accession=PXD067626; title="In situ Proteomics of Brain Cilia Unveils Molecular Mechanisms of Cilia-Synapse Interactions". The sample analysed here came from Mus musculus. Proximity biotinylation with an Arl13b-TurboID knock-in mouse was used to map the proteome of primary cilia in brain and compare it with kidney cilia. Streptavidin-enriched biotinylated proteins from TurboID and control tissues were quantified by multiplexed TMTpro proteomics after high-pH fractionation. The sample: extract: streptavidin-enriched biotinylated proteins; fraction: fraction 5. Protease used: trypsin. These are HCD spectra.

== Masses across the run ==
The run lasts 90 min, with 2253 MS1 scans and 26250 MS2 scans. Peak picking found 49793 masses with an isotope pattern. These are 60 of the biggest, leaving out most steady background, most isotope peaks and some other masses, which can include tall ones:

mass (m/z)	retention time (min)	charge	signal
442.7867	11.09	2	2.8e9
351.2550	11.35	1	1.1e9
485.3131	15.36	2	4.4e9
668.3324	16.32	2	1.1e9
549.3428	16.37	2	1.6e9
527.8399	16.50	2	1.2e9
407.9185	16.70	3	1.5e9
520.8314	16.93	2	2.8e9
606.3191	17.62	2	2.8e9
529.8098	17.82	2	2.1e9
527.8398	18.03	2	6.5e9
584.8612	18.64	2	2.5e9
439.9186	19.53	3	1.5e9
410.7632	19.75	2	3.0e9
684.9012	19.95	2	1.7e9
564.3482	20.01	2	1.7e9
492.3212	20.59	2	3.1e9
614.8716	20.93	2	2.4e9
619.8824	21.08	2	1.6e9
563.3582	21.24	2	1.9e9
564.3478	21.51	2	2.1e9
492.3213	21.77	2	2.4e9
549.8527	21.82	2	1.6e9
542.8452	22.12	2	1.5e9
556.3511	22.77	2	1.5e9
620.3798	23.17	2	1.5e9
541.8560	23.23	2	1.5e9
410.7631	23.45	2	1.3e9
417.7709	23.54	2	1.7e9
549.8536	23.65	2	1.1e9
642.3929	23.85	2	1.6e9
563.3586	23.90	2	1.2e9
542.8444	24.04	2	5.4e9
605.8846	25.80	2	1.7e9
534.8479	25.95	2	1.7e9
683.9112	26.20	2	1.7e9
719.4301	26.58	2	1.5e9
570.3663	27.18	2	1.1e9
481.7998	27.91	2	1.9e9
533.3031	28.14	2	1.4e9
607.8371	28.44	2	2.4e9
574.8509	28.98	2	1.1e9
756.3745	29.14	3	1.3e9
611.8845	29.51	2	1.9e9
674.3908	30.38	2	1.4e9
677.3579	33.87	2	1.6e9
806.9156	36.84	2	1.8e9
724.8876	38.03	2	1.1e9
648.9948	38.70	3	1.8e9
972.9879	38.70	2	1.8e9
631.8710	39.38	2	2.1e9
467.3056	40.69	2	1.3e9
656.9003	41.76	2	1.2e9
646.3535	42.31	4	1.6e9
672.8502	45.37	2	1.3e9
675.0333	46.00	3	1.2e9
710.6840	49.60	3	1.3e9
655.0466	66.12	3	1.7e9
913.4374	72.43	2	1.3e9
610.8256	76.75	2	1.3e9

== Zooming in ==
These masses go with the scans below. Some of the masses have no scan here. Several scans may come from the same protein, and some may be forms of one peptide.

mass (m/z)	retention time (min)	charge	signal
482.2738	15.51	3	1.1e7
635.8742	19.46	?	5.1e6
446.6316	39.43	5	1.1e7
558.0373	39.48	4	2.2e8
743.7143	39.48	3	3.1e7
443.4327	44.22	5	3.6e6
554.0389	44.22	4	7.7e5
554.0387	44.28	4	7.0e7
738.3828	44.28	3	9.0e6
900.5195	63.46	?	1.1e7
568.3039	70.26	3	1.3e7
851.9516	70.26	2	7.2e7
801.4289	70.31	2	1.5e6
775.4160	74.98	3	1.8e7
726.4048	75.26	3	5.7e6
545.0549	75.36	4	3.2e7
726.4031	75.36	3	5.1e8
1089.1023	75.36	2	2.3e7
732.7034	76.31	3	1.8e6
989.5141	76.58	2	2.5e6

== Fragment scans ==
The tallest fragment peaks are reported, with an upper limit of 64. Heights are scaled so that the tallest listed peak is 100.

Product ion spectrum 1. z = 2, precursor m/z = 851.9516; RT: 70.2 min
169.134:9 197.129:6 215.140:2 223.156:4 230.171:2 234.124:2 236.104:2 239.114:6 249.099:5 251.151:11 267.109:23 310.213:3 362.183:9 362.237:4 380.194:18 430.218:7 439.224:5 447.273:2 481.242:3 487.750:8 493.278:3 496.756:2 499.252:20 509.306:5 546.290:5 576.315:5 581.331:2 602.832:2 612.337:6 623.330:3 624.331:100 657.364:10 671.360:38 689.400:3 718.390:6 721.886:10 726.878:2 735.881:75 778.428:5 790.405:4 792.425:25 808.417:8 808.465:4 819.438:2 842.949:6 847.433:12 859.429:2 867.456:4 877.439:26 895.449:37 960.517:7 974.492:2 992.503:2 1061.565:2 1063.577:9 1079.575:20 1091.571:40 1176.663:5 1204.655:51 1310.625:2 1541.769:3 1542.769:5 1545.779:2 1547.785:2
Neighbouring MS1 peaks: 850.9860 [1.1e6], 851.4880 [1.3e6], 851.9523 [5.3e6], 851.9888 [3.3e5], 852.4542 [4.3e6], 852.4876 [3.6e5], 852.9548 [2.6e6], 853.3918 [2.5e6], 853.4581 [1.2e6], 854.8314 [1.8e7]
Possible sequences:
1. (tmtpro)-GFDPSSPVLHELT | very high
Matched peaks: y4 (499.25) | y5 +L (612.34) | y7 +PV (808.47) | y10 +PSS (1079.58) | b1 +(tmtpro)-G (362.24) | b2 +F (509.31) | b3 +D (624.33) | b5 +PS (808.42) | b6 +S (895.45) | b7 +P (992.50) | b8 +V (1091.57) | b9 +L (1204.66) | b10^2+ +H (671.36) | b11^2+ +E (735.88) | b12^2+ +L (792.43) | y2-18 (215.14) | y4-18 (481.24) | y10-18 (1061.57) | b5-18 (790.41) | b6-18 (877.44) | b7-18 (974.49) | b11-18^2+ (726.88) | a6 (867.46) | a8 (1063.58) | a9 (1176.66) | precursor-18^2+ (842.95) | internal PV-28 (169.13) | internal PV (197.13) | internal LH-28 (223.16) | internal HE-28 (239.11) | internal HE-18 (249.10) | internal LH (251.15) | internal HE (267.11) | internal PVL (310.21) | internal LHE-18 (362.18) | internal LHE (380.19) | internal PVLH (447.27) | internal LHEL (493.28) | internal PVLHE (576.32) | internal PSSPVL (581.33) | internal PVLHEL (689.40)

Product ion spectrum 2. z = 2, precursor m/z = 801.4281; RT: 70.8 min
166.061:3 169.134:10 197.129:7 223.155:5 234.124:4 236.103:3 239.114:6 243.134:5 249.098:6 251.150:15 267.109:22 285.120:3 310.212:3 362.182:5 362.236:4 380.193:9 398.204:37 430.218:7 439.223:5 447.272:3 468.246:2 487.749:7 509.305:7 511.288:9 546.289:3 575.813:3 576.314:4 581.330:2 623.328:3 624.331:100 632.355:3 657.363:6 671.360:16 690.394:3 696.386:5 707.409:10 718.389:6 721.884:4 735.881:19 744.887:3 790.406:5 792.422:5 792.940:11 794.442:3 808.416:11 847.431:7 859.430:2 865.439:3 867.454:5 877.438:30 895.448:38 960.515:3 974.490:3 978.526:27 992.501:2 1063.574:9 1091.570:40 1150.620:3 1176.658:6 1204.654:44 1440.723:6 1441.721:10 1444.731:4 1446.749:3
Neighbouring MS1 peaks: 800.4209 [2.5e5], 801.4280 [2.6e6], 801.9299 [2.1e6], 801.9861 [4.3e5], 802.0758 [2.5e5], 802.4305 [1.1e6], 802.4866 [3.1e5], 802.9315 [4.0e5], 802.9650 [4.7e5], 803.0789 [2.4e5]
Compared with scan 1, this peptide measures about 101.05 Da lighter. Recurring here: scan 1's b3, b5, b6, b7, b8, b9, b10^2+ and b11^2+. Moved by the same mass: that scan's y4 to 398.20 (y3 here), y5 to 511.29 (y4 here), y7 to 707.41 (y6 here), y10 to 978.53 (y9 here).
Possible sequences:
1. (tmtpro)-GFDPSSPVLHEL | very high
Matched peaks: y3 +HEL (398.20) | y4 +L (511.29) | y6 +PV (707.41) | y7 +S (794.44) | y9 +PS (978.53) | b1 +(tmtpro)-G (362.24) | b2 +F (509.31) | b3 +D (624.33) | b5 +PS (808.42) | b6 +S (895.45) | b7 +P (992.50) | b8 +V (1091.57) | b9 +L (1204.65) | b10^2+ +H (671.36) | b11^2+ +E (735.88) | y2-18 (243.13) | y3-18 (380.19) | y9-18 (960.52) | b5-18 (790.41) | b6-18 (877.44) | b7-18 (974.49) | a6 (867.45) | a8 (1063.57) | a9 (1176.66) | precursor-18^2+ (792.42) | internal PV-28 (169.13) | internal PV (197.13) | internal LH-28 (223.16) | internal HE-28 (239.11) | internal HE-18 (249.10) | internal LH (251.15) | internal HE (267.11) | internal PVL (310.21) | internal PVLH (447.27) | internal PSSPV (468.25) | internal PVLHE (576.31) | internal PSSPVL (581.33)

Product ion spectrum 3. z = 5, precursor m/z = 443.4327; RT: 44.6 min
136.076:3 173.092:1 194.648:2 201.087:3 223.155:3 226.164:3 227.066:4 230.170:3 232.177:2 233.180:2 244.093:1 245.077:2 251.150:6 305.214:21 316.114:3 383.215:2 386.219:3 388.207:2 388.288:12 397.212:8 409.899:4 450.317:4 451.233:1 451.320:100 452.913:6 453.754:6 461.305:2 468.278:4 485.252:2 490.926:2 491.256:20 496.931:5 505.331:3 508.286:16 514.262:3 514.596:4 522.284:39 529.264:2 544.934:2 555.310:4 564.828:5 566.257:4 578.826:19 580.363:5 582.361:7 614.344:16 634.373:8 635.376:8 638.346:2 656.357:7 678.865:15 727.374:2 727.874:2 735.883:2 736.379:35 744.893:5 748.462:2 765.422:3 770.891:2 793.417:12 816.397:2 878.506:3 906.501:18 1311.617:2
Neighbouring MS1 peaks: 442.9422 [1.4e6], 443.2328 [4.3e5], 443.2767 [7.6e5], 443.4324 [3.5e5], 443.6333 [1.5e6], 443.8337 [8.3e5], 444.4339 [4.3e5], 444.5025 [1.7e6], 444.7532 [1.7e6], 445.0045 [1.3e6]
Possible sequences:
1. (tmtpro)-YSTHLHLAEDC(cam)MK(tmtpro) | very high
Matched peaks: y1 +K(tmtpro) (451.32) | y1^2+ (226.16) | y2 +M (582.36) | b1 +(tmtpro)-Y (468.28) | b2 +S (555.31) | b3 +T (656.36) | b4 +H (793.42) | b4^2+ (397.21) | b5 +L (906.50) | b5^2+ (453.75) | b6^2+ +H (522.28) | b7^2+ +L (578.83) | b7^3+ (386.22) | b8^2+ +A (614.34) | b8^3+ (409.90) | b9^2+ +E (678.87) | b9^3+ (452.91) | b10^2+ +D (736.38) | b10^3+ (491.26) | b11^2+ +C(cam) (816.40) | b3-18 (638.35) | b4-18^2+ (388.21) | b10-18^2+ (727.37) | a4 (765.42) | a5 (878.51) | internal AE-28 (173.09) | internal AE (201.09) | internal HL-28 (223.16) | internal ED-18 (227.07) | internal ED (245.08) | internal HL (251.15) | internal AED (316.11) | internal HLAE (451.23) | Imm-Y (136.08) | whole tag (305.21) | b10-18^2+ 13C (727.87)

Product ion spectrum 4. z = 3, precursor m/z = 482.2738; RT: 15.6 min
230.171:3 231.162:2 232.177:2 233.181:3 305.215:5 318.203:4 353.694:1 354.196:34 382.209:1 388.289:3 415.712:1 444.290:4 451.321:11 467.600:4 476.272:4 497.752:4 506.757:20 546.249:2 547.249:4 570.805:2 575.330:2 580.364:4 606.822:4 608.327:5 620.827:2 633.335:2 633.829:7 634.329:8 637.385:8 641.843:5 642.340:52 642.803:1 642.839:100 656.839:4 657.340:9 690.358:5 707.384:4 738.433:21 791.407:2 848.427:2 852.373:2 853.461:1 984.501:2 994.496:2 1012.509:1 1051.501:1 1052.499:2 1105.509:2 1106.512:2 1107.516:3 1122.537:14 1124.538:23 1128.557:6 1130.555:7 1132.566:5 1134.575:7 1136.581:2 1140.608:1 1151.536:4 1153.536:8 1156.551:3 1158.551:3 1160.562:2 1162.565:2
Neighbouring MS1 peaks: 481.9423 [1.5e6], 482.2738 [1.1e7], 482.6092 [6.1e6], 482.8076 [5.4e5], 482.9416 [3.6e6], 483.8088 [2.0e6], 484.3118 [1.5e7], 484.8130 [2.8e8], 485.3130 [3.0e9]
Possible sequences:
1. (tmtpro)-RMN(deam)TGEK(tmtpro) | very high
Matched peaks: y1 +K(tmtpro) (451.32) | y2 +E (580.36) | y3 +G (637.39) | y4 +T (738.43) | y5 +N(deam) (853.46) | y6 +M (984.50) | b1^2+ +(tmtpro)-R (231.16) | b3 +MN(deam) (707.38) | b3^2+ (354.20) | b6 +TGE (994.50) | b6^2+ (497.75) | b2-17 (575.33) | b3-17 (690.36) | b4-17 (791.41) | b5-17 (848.43) | precursor-18^3+ (476.27) | whole tag (305.22)

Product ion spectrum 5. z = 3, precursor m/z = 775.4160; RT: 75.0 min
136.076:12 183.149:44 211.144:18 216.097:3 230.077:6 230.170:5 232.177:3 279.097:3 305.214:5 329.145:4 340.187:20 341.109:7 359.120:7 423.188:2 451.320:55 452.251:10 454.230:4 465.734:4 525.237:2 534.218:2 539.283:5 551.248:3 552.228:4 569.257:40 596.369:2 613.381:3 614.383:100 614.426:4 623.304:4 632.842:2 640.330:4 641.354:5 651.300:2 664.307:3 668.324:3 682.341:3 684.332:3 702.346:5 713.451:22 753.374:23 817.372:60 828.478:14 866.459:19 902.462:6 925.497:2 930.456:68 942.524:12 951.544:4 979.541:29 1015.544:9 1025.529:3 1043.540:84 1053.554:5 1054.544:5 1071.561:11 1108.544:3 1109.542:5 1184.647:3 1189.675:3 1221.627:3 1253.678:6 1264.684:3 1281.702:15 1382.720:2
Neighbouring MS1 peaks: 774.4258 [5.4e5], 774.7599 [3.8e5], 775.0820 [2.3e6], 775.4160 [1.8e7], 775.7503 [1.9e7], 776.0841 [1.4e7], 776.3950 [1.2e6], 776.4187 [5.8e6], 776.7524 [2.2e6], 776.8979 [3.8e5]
Possible sequences:
1. (tmtpro)-M(ox)SYDLLPIENDVYK(tmtpro) | very high
Matched peaks: y1 +K(tmtpro) (451.32) | y2 +Y (614.38) | y3 +V (713.45) | y4 +D (828.48) | y5 +N (942.52) | y6 +E (1071.56) | y7 +I (1184.65) | y8 +P (1281.70) | y8^2+ (641.35) | b1 +(tmtpro)-M(ox) (452.25) | b2 +S (539.28) | b3 +Y (702.35) | b4 +D (817.37) | b5 +L (930.46) | b6 +L (1043.54) | b8 +PI (1253.68) | b9 +E (1382.72) | y2-18 (596.37) | y5-17 (925.50) | y6-18 (1053.55) | y6-17 (1054.54) | y8-17 (1264.68) | y8-17^2+ (632.84) | b3-18 (684.33) | b4-64 (753.37) | b5-64 (866.46) | b6-64 (979.54) | b6-18 (1025.53) | b8-64 (1189.68) | a5 (902.46) | a6 (1015.54) | internal LP-28 (183.15) | internal LP (211.14) | internal ND (230.08) | internal YD (279.10) | internal NDV (329.15) | internal PIE (340.19) | internal END-18 (341.11) | internal END (359.12) | internal PIEN (454.23) | internal PIEND (569.26) | internal PIENDV (668.32) | Imm-Y (136.08) | whole tag (305.21)

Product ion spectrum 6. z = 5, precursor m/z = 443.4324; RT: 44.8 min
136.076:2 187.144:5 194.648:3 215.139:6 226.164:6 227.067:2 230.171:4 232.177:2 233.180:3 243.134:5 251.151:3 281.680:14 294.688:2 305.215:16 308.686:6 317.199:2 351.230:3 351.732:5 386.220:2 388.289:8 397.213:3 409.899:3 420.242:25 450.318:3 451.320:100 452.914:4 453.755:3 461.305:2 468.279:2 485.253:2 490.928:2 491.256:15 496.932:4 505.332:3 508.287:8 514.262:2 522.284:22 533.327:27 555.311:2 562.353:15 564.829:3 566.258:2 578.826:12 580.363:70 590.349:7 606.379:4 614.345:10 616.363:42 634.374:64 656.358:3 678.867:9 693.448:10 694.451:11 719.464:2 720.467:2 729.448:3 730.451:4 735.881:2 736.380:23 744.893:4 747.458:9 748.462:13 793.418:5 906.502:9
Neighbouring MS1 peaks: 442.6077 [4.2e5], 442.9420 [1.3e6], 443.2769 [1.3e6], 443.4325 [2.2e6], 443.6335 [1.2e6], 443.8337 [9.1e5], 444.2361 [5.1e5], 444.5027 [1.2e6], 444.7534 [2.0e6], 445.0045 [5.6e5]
Same precursor as scan 3 and at about the same time. The peaks in common include scan 3's b8^2+, b8^3+, b9^2+, b9^3+, b10^2+, b10^3+, y1 and y1^2+.
Possible sequences:
1. (tmtpro)-YSTHLHLAEDC(cam)MK(tmtpro) | very high
Matched peaks: y1 +K(tmtpro) (451.32) | y1^2+ (226.16) | b1 +(tmtpro)-Y (468.28) | b2 +S (555.31) | b3 +T (656.36) | b4 +H (793.42) | b4^2+ (397.21) | b5 +L (906.50) | b5^2+ (453.76) | b6^2+ +H (522.28) | b7^2+ +L (578.83) | b7^3+ (386.22) | b8^2+ +A (614.35) | b8^3+ (409.90) | b9^2+ +E (678.87) | b9^3+ (452.91) | b10^2+ +D (736.38) | b10^3+ (491.26) | Imm-Y (136.08) | whole tag (305.22)

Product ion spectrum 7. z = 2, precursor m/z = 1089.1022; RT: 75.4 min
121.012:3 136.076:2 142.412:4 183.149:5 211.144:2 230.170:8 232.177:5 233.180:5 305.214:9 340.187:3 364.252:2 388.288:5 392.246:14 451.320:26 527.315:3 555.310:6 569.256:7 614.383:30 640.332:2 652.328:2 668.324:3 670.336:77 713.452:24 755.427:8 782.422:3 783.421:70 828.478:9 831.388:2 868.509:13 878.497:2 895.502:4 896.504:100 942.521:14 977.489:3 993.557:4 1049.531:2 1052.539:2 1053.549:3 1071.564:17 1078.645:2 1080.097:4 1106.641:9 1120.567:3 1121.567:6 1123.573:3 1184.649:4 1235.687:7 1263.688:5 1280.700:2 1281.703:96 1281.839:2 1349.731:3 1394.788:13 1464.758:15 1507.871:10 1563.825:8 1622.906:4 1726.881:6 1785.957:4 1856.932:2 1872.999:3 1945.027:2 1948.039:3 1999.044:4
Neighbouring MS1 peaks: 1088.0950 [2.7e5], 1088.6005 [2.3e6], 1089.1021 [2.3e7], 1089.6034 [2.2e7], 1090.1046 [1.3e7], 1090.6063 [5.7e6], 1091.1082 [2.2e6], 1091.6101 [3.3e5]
Compared with scan 5, the neutral mass is about 147.04 Da lighter. Shared peaks include scan 5's y1, y2, y3, y4, y5, y6, y7 and y8. Shifted by that mass: that scan's b2 to 392.25 (b1 here), b3 to 555.31 (b2 here), b4 to 670.34 (b3 here), b5 to 783.42 (b4 here), b6 to 896.50 (b5 here).
Possible sequences:
1. (tmtpro)-SYDLLPIENDVYK(tmtpro) | very high
Matched peaks: y1 +K(tmtpro) (451.32) | y2 +Y (614.38) | y3 +V (713.45) | y4 +D (828.48) | y5 +N (942.52) | y6 +E (1071.56) | y7 +I (1184.65) | y8 +P (1281.70) | y9 +L (1394.79) | y10 +L (1507.87) | y11 +D (1622.91) | y12 +Y (1785.96) | b1 +(tmtpro)-S (392.25) | b2 +Y (555.31) | b3 +D (670.34) | b4 +L (783.42) | b5 +L (896.50) | b6 +P (993.56) | b7 +I (1106.64) | b8 +E (1235.69) | b9 +N (1349.73) | b10 +D (1464.76) | b11 +V (1563.83) | b12 +Y (1726.88) | y6-18 (1053.55) | y8-18 (1263.69) | b3-18 (652.33) | b5-18 (878.50) | a1 (364.25) | a2 (527.32) | a4 (755.43) | a5 (868.51) | a7 (1078.65) | precursor-18^2+ (1080.10) | internal LP-28 (183.15) | internal LP (211.14) | internal PIE (340.19) | internal PIEND (569.26) | internal PIENDV (668.32) | Imm-Y (136.08) | whole tag (305.21)

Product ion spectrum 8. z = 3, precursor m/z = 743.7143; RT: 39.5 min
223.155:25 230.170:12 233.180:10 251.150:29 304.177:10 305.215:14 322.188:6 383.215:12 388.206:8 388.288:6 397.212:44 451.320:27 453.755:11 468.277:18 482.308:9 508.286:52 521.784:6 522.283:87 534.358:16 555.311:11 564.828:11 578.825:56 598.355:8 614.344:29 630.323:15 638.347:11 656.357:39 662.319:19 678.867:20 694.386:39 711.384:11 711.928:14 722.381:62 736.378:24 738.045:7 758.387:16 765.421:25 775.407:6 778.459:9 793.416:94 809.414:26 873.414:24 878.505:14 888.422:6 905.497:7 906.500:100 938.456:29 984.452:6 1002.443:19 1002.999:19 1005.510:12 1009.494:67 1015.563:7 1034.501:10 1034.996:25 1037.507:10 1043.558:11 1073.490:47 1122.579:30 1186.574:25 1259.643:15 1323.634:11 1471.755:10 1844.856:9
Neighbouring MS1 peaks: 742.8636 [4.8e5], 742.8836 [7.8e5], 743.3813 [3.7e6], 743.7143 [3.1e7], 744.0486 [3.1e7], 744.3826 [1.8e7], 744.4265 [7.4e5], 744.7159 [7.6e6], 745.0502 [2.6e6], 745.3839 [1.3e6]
Compared with scan 3, this peptide measures about 15.99 Da heavier. Recurring here: that scan's b5, b5^2+, b6^2+, b7^2+, b8^2+, b9^2+, b10^2+ and y1. Moved by the same mass: scan 3's y2 to 598.36.
Possible sequences:
1. (tmtpro)-YSTHLHLAEDC(cam)M(ox)K(tmtpro) | very high
Matched peaks: y1 +K(tmtpro) (451.32) | y2 +M(ox) (598.36) | y3 +C(cam) (758.39) | y4 +D (873.41) | y6 +AE (1073.49) | y7 +L (1186.57) | y8 +H (1323.63) | y8^2+ (662.32) | b1 +(tmtpro)-Y (468.28) | b2 +S (555.31) | b3 +T (656.36) | b4 +H (793.42) | b4^2+ (397.21) | b5 +L (906.50) | b5^2+ (453.76) | b6 +H (1043.56) | b6^2+ (522.28) | b7^2+ +L (578.83) | b8^2+ +A (614.34) | b9^2+ +E (678.87) | b10 +D (1471.76) | b10^2+ (736.38) | y2-64 (534.36) | y3-64 (694.39) | y4-64 (809.41) | y5-64 (938.46) | y5-18 (984.45) | y6-64 (1009.49) | y7-64 (1122.58) | y8-64 (1259.64) | y8-64^2+ (630.32) | b3-18 (638.35) | b4-18 (775.41) | b4-18^2+ (388.21) | a4 (765.42) | a5 (878.51) | a6 (1015.56) | precursor-64^3+ (722.38) | precursor-17^3+ (738.05) | internal HL-28 (223.16) | internal HL (251.15) | internal HLA (322.19) | whole tag (305.22)

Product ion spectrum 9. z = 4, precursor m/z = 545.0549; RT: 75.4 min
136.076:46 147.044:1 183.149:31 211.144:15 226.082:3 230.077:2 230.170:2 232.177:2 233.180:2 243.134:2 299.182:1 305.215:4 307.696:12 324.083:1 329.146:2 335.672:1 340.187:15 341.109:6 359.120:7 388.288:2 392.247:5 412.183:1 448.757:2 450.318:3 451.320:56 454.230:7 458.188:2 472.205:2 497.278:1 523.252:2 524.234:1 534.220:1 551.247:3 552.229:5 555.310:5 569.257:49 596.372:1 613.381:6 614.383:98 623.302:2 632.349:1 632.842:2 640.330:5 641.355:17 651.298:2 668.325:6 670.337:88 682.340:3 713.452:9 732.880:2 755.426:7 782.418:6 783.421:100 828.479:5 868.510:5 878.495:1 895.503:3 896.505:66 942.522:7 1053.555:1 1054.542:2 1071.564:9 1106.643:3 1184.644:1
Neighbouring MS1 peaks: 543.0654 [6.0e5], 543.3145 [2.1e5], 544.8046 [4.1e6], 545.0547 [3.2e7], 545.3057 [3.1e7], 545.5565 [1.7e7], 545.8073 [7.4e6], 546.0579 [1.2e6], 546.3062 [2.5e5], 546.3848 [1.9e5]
Same neutral mass as scan 7, at another charge and at about the same time. Shared peaks include scan 7's b7, y1, y2, y3, y4, y5, y6 and y7.
Possible sequences:
1. (tmtpro)-SYDLLPIENDVYK(tmtpro) | very high
Matched peaks: y1 +K(tmtpro) (451.32) | y2 +Y (614.38) | y2^2+ (307.70) | y3 +V (713.45) | y4 +D (828.48) | y5 +N (942.52) | y6 +E (1071.56) | y7 +I (1184.64) | y8^2+ +P (641.36) | b1 +(tmtpro)-S (392.25) | b2 +Y (555.31) | b3 +D (670.34) | b4 +L (783.42) | b5 +L (896.51) | b7 +PI (1106.64) | y2-18 (596.37) | y2-17^2+ (299.18) | y6-18 (1053.56) | y6-17 (1054.54) | y8-18^2+ (632.35) | y8-17^2+ (632.84) | b5-18 (878.50) | a4 (755.43) | a5 (868.51) | internal LP-28 (183.15) | internal LP (211.14) | internal ND (230.08) | internal IE (243.13) | internal NDV (329.15) | internal PIE (340.19) | internal END-18 (341.11) | internal END (359.12) | internal PIEN (454.23) | internal ENDV (458.19) | internal IEND (472.21) | internal PIEND (569.26) | internal PIENDV (668.33) | Imm-Y (136.08) | whole tag (305.22)

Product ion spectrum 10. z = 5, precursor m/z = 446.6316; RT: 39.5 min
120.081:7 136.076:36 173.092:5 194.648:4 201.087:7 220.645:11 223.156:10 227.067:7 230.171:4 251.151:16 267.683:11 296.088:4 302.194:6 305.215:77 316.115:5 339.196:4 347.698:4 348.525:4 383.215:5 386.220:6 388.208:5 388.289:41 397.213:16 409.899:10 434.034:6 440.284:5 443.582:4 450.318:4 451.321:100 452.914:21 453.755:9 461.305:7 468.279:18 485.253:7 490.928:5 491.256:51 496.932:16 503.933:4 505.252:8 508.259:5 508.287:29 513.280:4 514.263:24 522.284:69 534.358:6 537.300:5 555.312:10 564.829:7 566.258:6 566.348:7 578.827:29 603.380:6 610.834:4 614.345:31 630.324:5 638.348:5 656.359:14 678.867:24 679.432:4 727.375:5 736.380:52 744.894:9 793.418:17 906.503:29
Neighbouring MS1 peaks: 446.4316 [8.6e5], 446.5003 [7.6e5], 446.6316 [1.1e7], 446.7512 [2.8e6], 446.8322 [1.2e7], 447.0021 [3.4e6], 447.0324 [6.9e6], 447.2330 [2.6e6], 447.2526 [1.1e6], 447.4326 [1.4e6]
The same neutral mass as scan 8, in a different charge state and at about the same time. Recurring here: that scan's b5, b5^2+, b6^2+, b7^2+, b8^2+, b9^2+, b10^2+ and y1.
Possible sequences:
1. (tmtpro)-YSTHLHLAEDC(cam)M(ox)K(tmtpro) | very high
Matched peaks: y1 +K(tmtpro) (451.32) | b1 +(tmtpro)-Y (468.28) | b2 +S (555.31) | b3 +T (656.36) | b4 +H (793.42) | b4^2+ (397.21) | b5 +L (906.50) | b5^2+ (453.76) | b6^2+ +H (522.28) | b6^3+ (348.53) | b7^2+ +L (578.83) | b7^3+ (386.22) | b8^2+ +A (614.35) | b8^3+ (409.90) | b9^2+ +E (678.87) | b9^3+ (452.91) | b10^2+ +D (736.38) | b10^3+ (491.26) | y2-64 (534.36) | b2-18 (537.30) | b3-18 (638.35) | b4-18^2+ (388.21) | b6-18^2+ (513.28) | b10-18^2+ (727.38) | a1 (440.28) | internal AE-28 (173.09) | internal AE (201.09) | internal HL-28 (223.16) | internal HL (251.15) | internal AED (316.12) | Imm-Y (136.08) | whole tag (305.22)

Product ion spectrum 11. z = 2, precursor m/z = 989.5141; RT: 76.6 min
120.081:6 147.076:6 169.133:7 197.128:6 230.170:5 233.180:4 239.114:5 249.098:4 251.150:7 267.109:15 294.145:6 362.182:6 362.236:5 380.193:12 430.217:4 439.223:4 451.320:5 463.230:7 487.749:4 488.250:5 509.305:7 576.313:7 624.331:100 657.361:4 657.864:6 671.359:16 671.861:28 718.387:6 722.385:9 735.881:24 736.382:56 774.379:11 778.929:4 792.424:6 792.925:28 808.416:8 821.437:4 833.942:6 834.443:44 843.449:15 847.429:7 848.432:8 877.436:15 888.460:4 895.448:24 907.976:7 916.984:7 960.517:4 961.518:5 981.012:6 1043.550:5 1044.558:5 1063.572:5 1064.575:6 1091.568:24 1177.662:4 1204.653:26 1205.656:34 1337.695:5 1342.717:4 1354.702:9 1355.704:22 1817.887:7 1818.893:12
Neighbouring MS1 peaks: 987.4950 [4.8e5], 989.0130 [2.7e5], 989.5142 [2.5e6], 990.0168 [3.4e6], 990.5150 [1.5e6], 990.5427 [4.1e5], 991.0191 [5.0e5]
Compared with scan 1, the neutral mass is about 275.12 Da heavier. The peaks in common include that scan's b3, b5, b6, b8, b9, b10^2+, b11^2+ and b12^2+. Moved by the same mass: that scan's y4 to 774.38 (y6 here), y10 to 1354.70 (y12 here).
Possible sequences:
1. (tmtpro)-GFDPSSPVLHELTFQ | very high
Matched peaks: y1 +Q (147.08) | y2 +F (294.15) | y6 (774.38) | y12 (1354.70) | b1 +(tmtpro)-G (362.24) | b2 +F (509.31) | b3 +D (624.33) | b5 +PS (808.42) | b6 +S (895.45) | b8 +PV (1091.57) | b9 +L (1204.65) | b10^2+ +H (671.36) | b11^2+ +E (735.88) | b12^2+ +L (792.42) | b6-18 (877.44) | b13-18^2+ (833.94) | a8 (1063.57) | internal PV-28 (169.13) | internal PV (197.13) | internal HE-28 (239.11) | internal HE-18 (249.10) | internal LH (251.15) | internal HE (267.11) | internal LHE-18 (362.18) | internal LHE (380.19) | internal PVLHE (576.31) | Imm-F (120.08) | a8 13C (1064.58) | b9 13C (1205.66)

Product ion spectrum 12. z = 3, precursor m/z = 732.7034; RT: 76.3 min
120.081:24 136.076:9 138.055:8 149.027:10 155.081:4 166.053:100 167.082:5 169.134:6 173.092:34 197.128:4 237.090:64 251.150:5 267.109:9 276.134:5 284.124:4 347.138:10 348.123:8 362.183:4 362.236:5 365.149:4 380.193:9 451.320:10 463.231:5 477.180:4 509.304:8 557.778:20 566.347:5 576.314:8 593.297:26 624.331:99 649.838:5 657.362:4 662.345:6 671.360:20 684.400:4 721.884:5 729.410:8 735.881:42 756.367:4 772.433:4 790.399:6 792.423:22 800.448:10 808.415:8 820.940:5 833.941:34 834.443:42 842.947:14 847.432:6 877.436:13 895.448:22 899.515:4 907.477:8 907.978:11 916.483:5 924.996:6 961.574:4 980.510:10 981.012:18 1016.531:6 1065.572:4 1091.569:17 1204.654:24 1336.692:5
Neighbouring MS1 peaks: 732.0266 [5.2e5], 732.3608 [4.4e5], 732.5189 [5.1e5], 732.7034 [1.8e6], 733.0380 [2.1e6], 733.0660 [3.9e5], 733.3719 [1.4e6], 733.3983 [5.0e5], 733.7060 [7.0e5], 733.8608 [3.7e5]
Relative to scan 11, this peptide measures about 218.07 Da heavier. The peaks in common include scan 11's b3, b5, b6, b8, b9, b10^2+, b11^2+ and b12^2+. Shifted by that mass: that scan's y1 to 365.15 (y3 here).
Possible sequences:
1. (tmtpro)-GFDPSSPVLHELTFQAM(ox) | very high
Matched peaks: y1 +M(ox) (166.05) | y2 +A (237.09) | y3 +Q (365.15) | b1 +(tmtpro)-G (362.24) | b2 +F (509.30) | b3 +D (624.33) | b5 +PS (808.42) | b6 +S (895.45) | b8 +PV (1091.57) | b9 +L (1204.65) | b10^2+ +H (671.36) | b11^2+ +E (735.88) | b12^2+ +L (792.42) | b13^2+ +T (842.95) | b14^2+ +F (916.48) | b15^2+ +Q (980.51) | y2-64 (173.09) | y3-18 (347.14) | y3-17 (348.12) | b5-18 (790.40) | b6-18 (877.44) | b13-18^2+ (833.94) | b14-18^2+ (907.48) | internal PV-28 (169.13) | internal PV (197.13) | internal LH (251.15) | internal HE (267.11) | internal FQ (276.13) | internal LHE-18 (362.18) | internal LHE (380.19) | internal PVLHE (576.31) | Imm-F (120.08) | b13-18^2+ 13C (834.44) | b14-18^2+ 13C (907.98) | b15^2+ 13C (981.01)

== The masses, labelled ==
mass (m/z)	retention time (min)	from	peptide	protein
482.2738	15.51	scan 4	(tmtpro)-RMN(deam)TGEK(tmtpro)	Stxbp1
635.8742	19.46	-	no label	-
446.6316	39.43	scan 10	(tmtpro)-YSTHLHLAEDC(cam)M(ox)K(tmtpro)	Stxbp1
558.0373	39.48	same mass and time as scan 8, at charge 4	(tmtpro)-YSTHLHLAEDC(cam)M(ox)K(tmtpro)	Stxbp1
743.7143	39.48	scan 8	(tmtpro)-YSTHLHLAEDC(cam)M(ox)K(tmtpro)	Stxbp1
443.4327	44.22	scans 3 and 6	(tmtpro)-YSTHLHLAEDC(cam)MK(tmtpro)	Stxbp1
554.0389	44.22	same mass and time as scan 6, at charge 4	(tmtpro)-YSTHLHLAEDC(cam)MK(tmtpro)	Stxbp1
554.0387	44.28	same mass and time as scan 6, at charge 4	(tmtpro)-YSTHLHLAEDC(cam)MK(tmtpro)	Stxbp1
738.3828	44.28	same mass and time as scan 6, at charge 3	(tmtpro)-YSTHLHLAEDC(cam)MK(tmtpro)	Stxbp1
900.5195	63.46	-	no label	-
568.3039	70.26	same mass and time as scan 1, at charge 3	(tmtpro)-GFDPSSPVLHELT	Stxbp1
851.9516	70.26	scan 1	(tmtpro)-GFDPSSPVLHELT	Stxbp1
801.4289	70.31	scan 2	(tmtpro)-GFDPSSPVLHEL	Stxbp1
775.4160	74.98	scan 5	(tmtpro)-M(ox)SYDLLPIENDVYK(tmtpro)	Stxbp1
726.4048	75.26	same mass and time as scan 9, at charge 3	(tmtpro)-SYDLLPIENDVYK(tmtpro)	Stxbp1
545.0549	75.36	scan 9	(tmtpro)-SYDLLPIENDVYK(tmtpro)	Stxbp1
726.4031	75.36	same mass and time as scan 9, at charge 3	(tmtpro)-SYDLLPIENDVYK(tmtpro)	Stxbp1
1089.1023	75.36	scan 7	(tmtpro)-SYDLLPIENDVYK(tmtpro)	Stxbp1
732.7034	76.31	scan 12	(tmtpro)-GFDPSSPVLHELTFQAM(ox)	Stxbp1
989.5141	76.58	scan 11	(tmtpro)-GFDPSSPVLHELTFQ	Stxbp1

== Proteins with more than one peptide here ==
- Scans 1, 2, 3, 4, 5, 6, 7, 8, 9, 10, 11 and 12: 8 peptides of Syntaxin-binding protein 1 (Stxbp1, O08599). These scans cover residues 236-265, 315-321 and 344-356 of its 594 residues.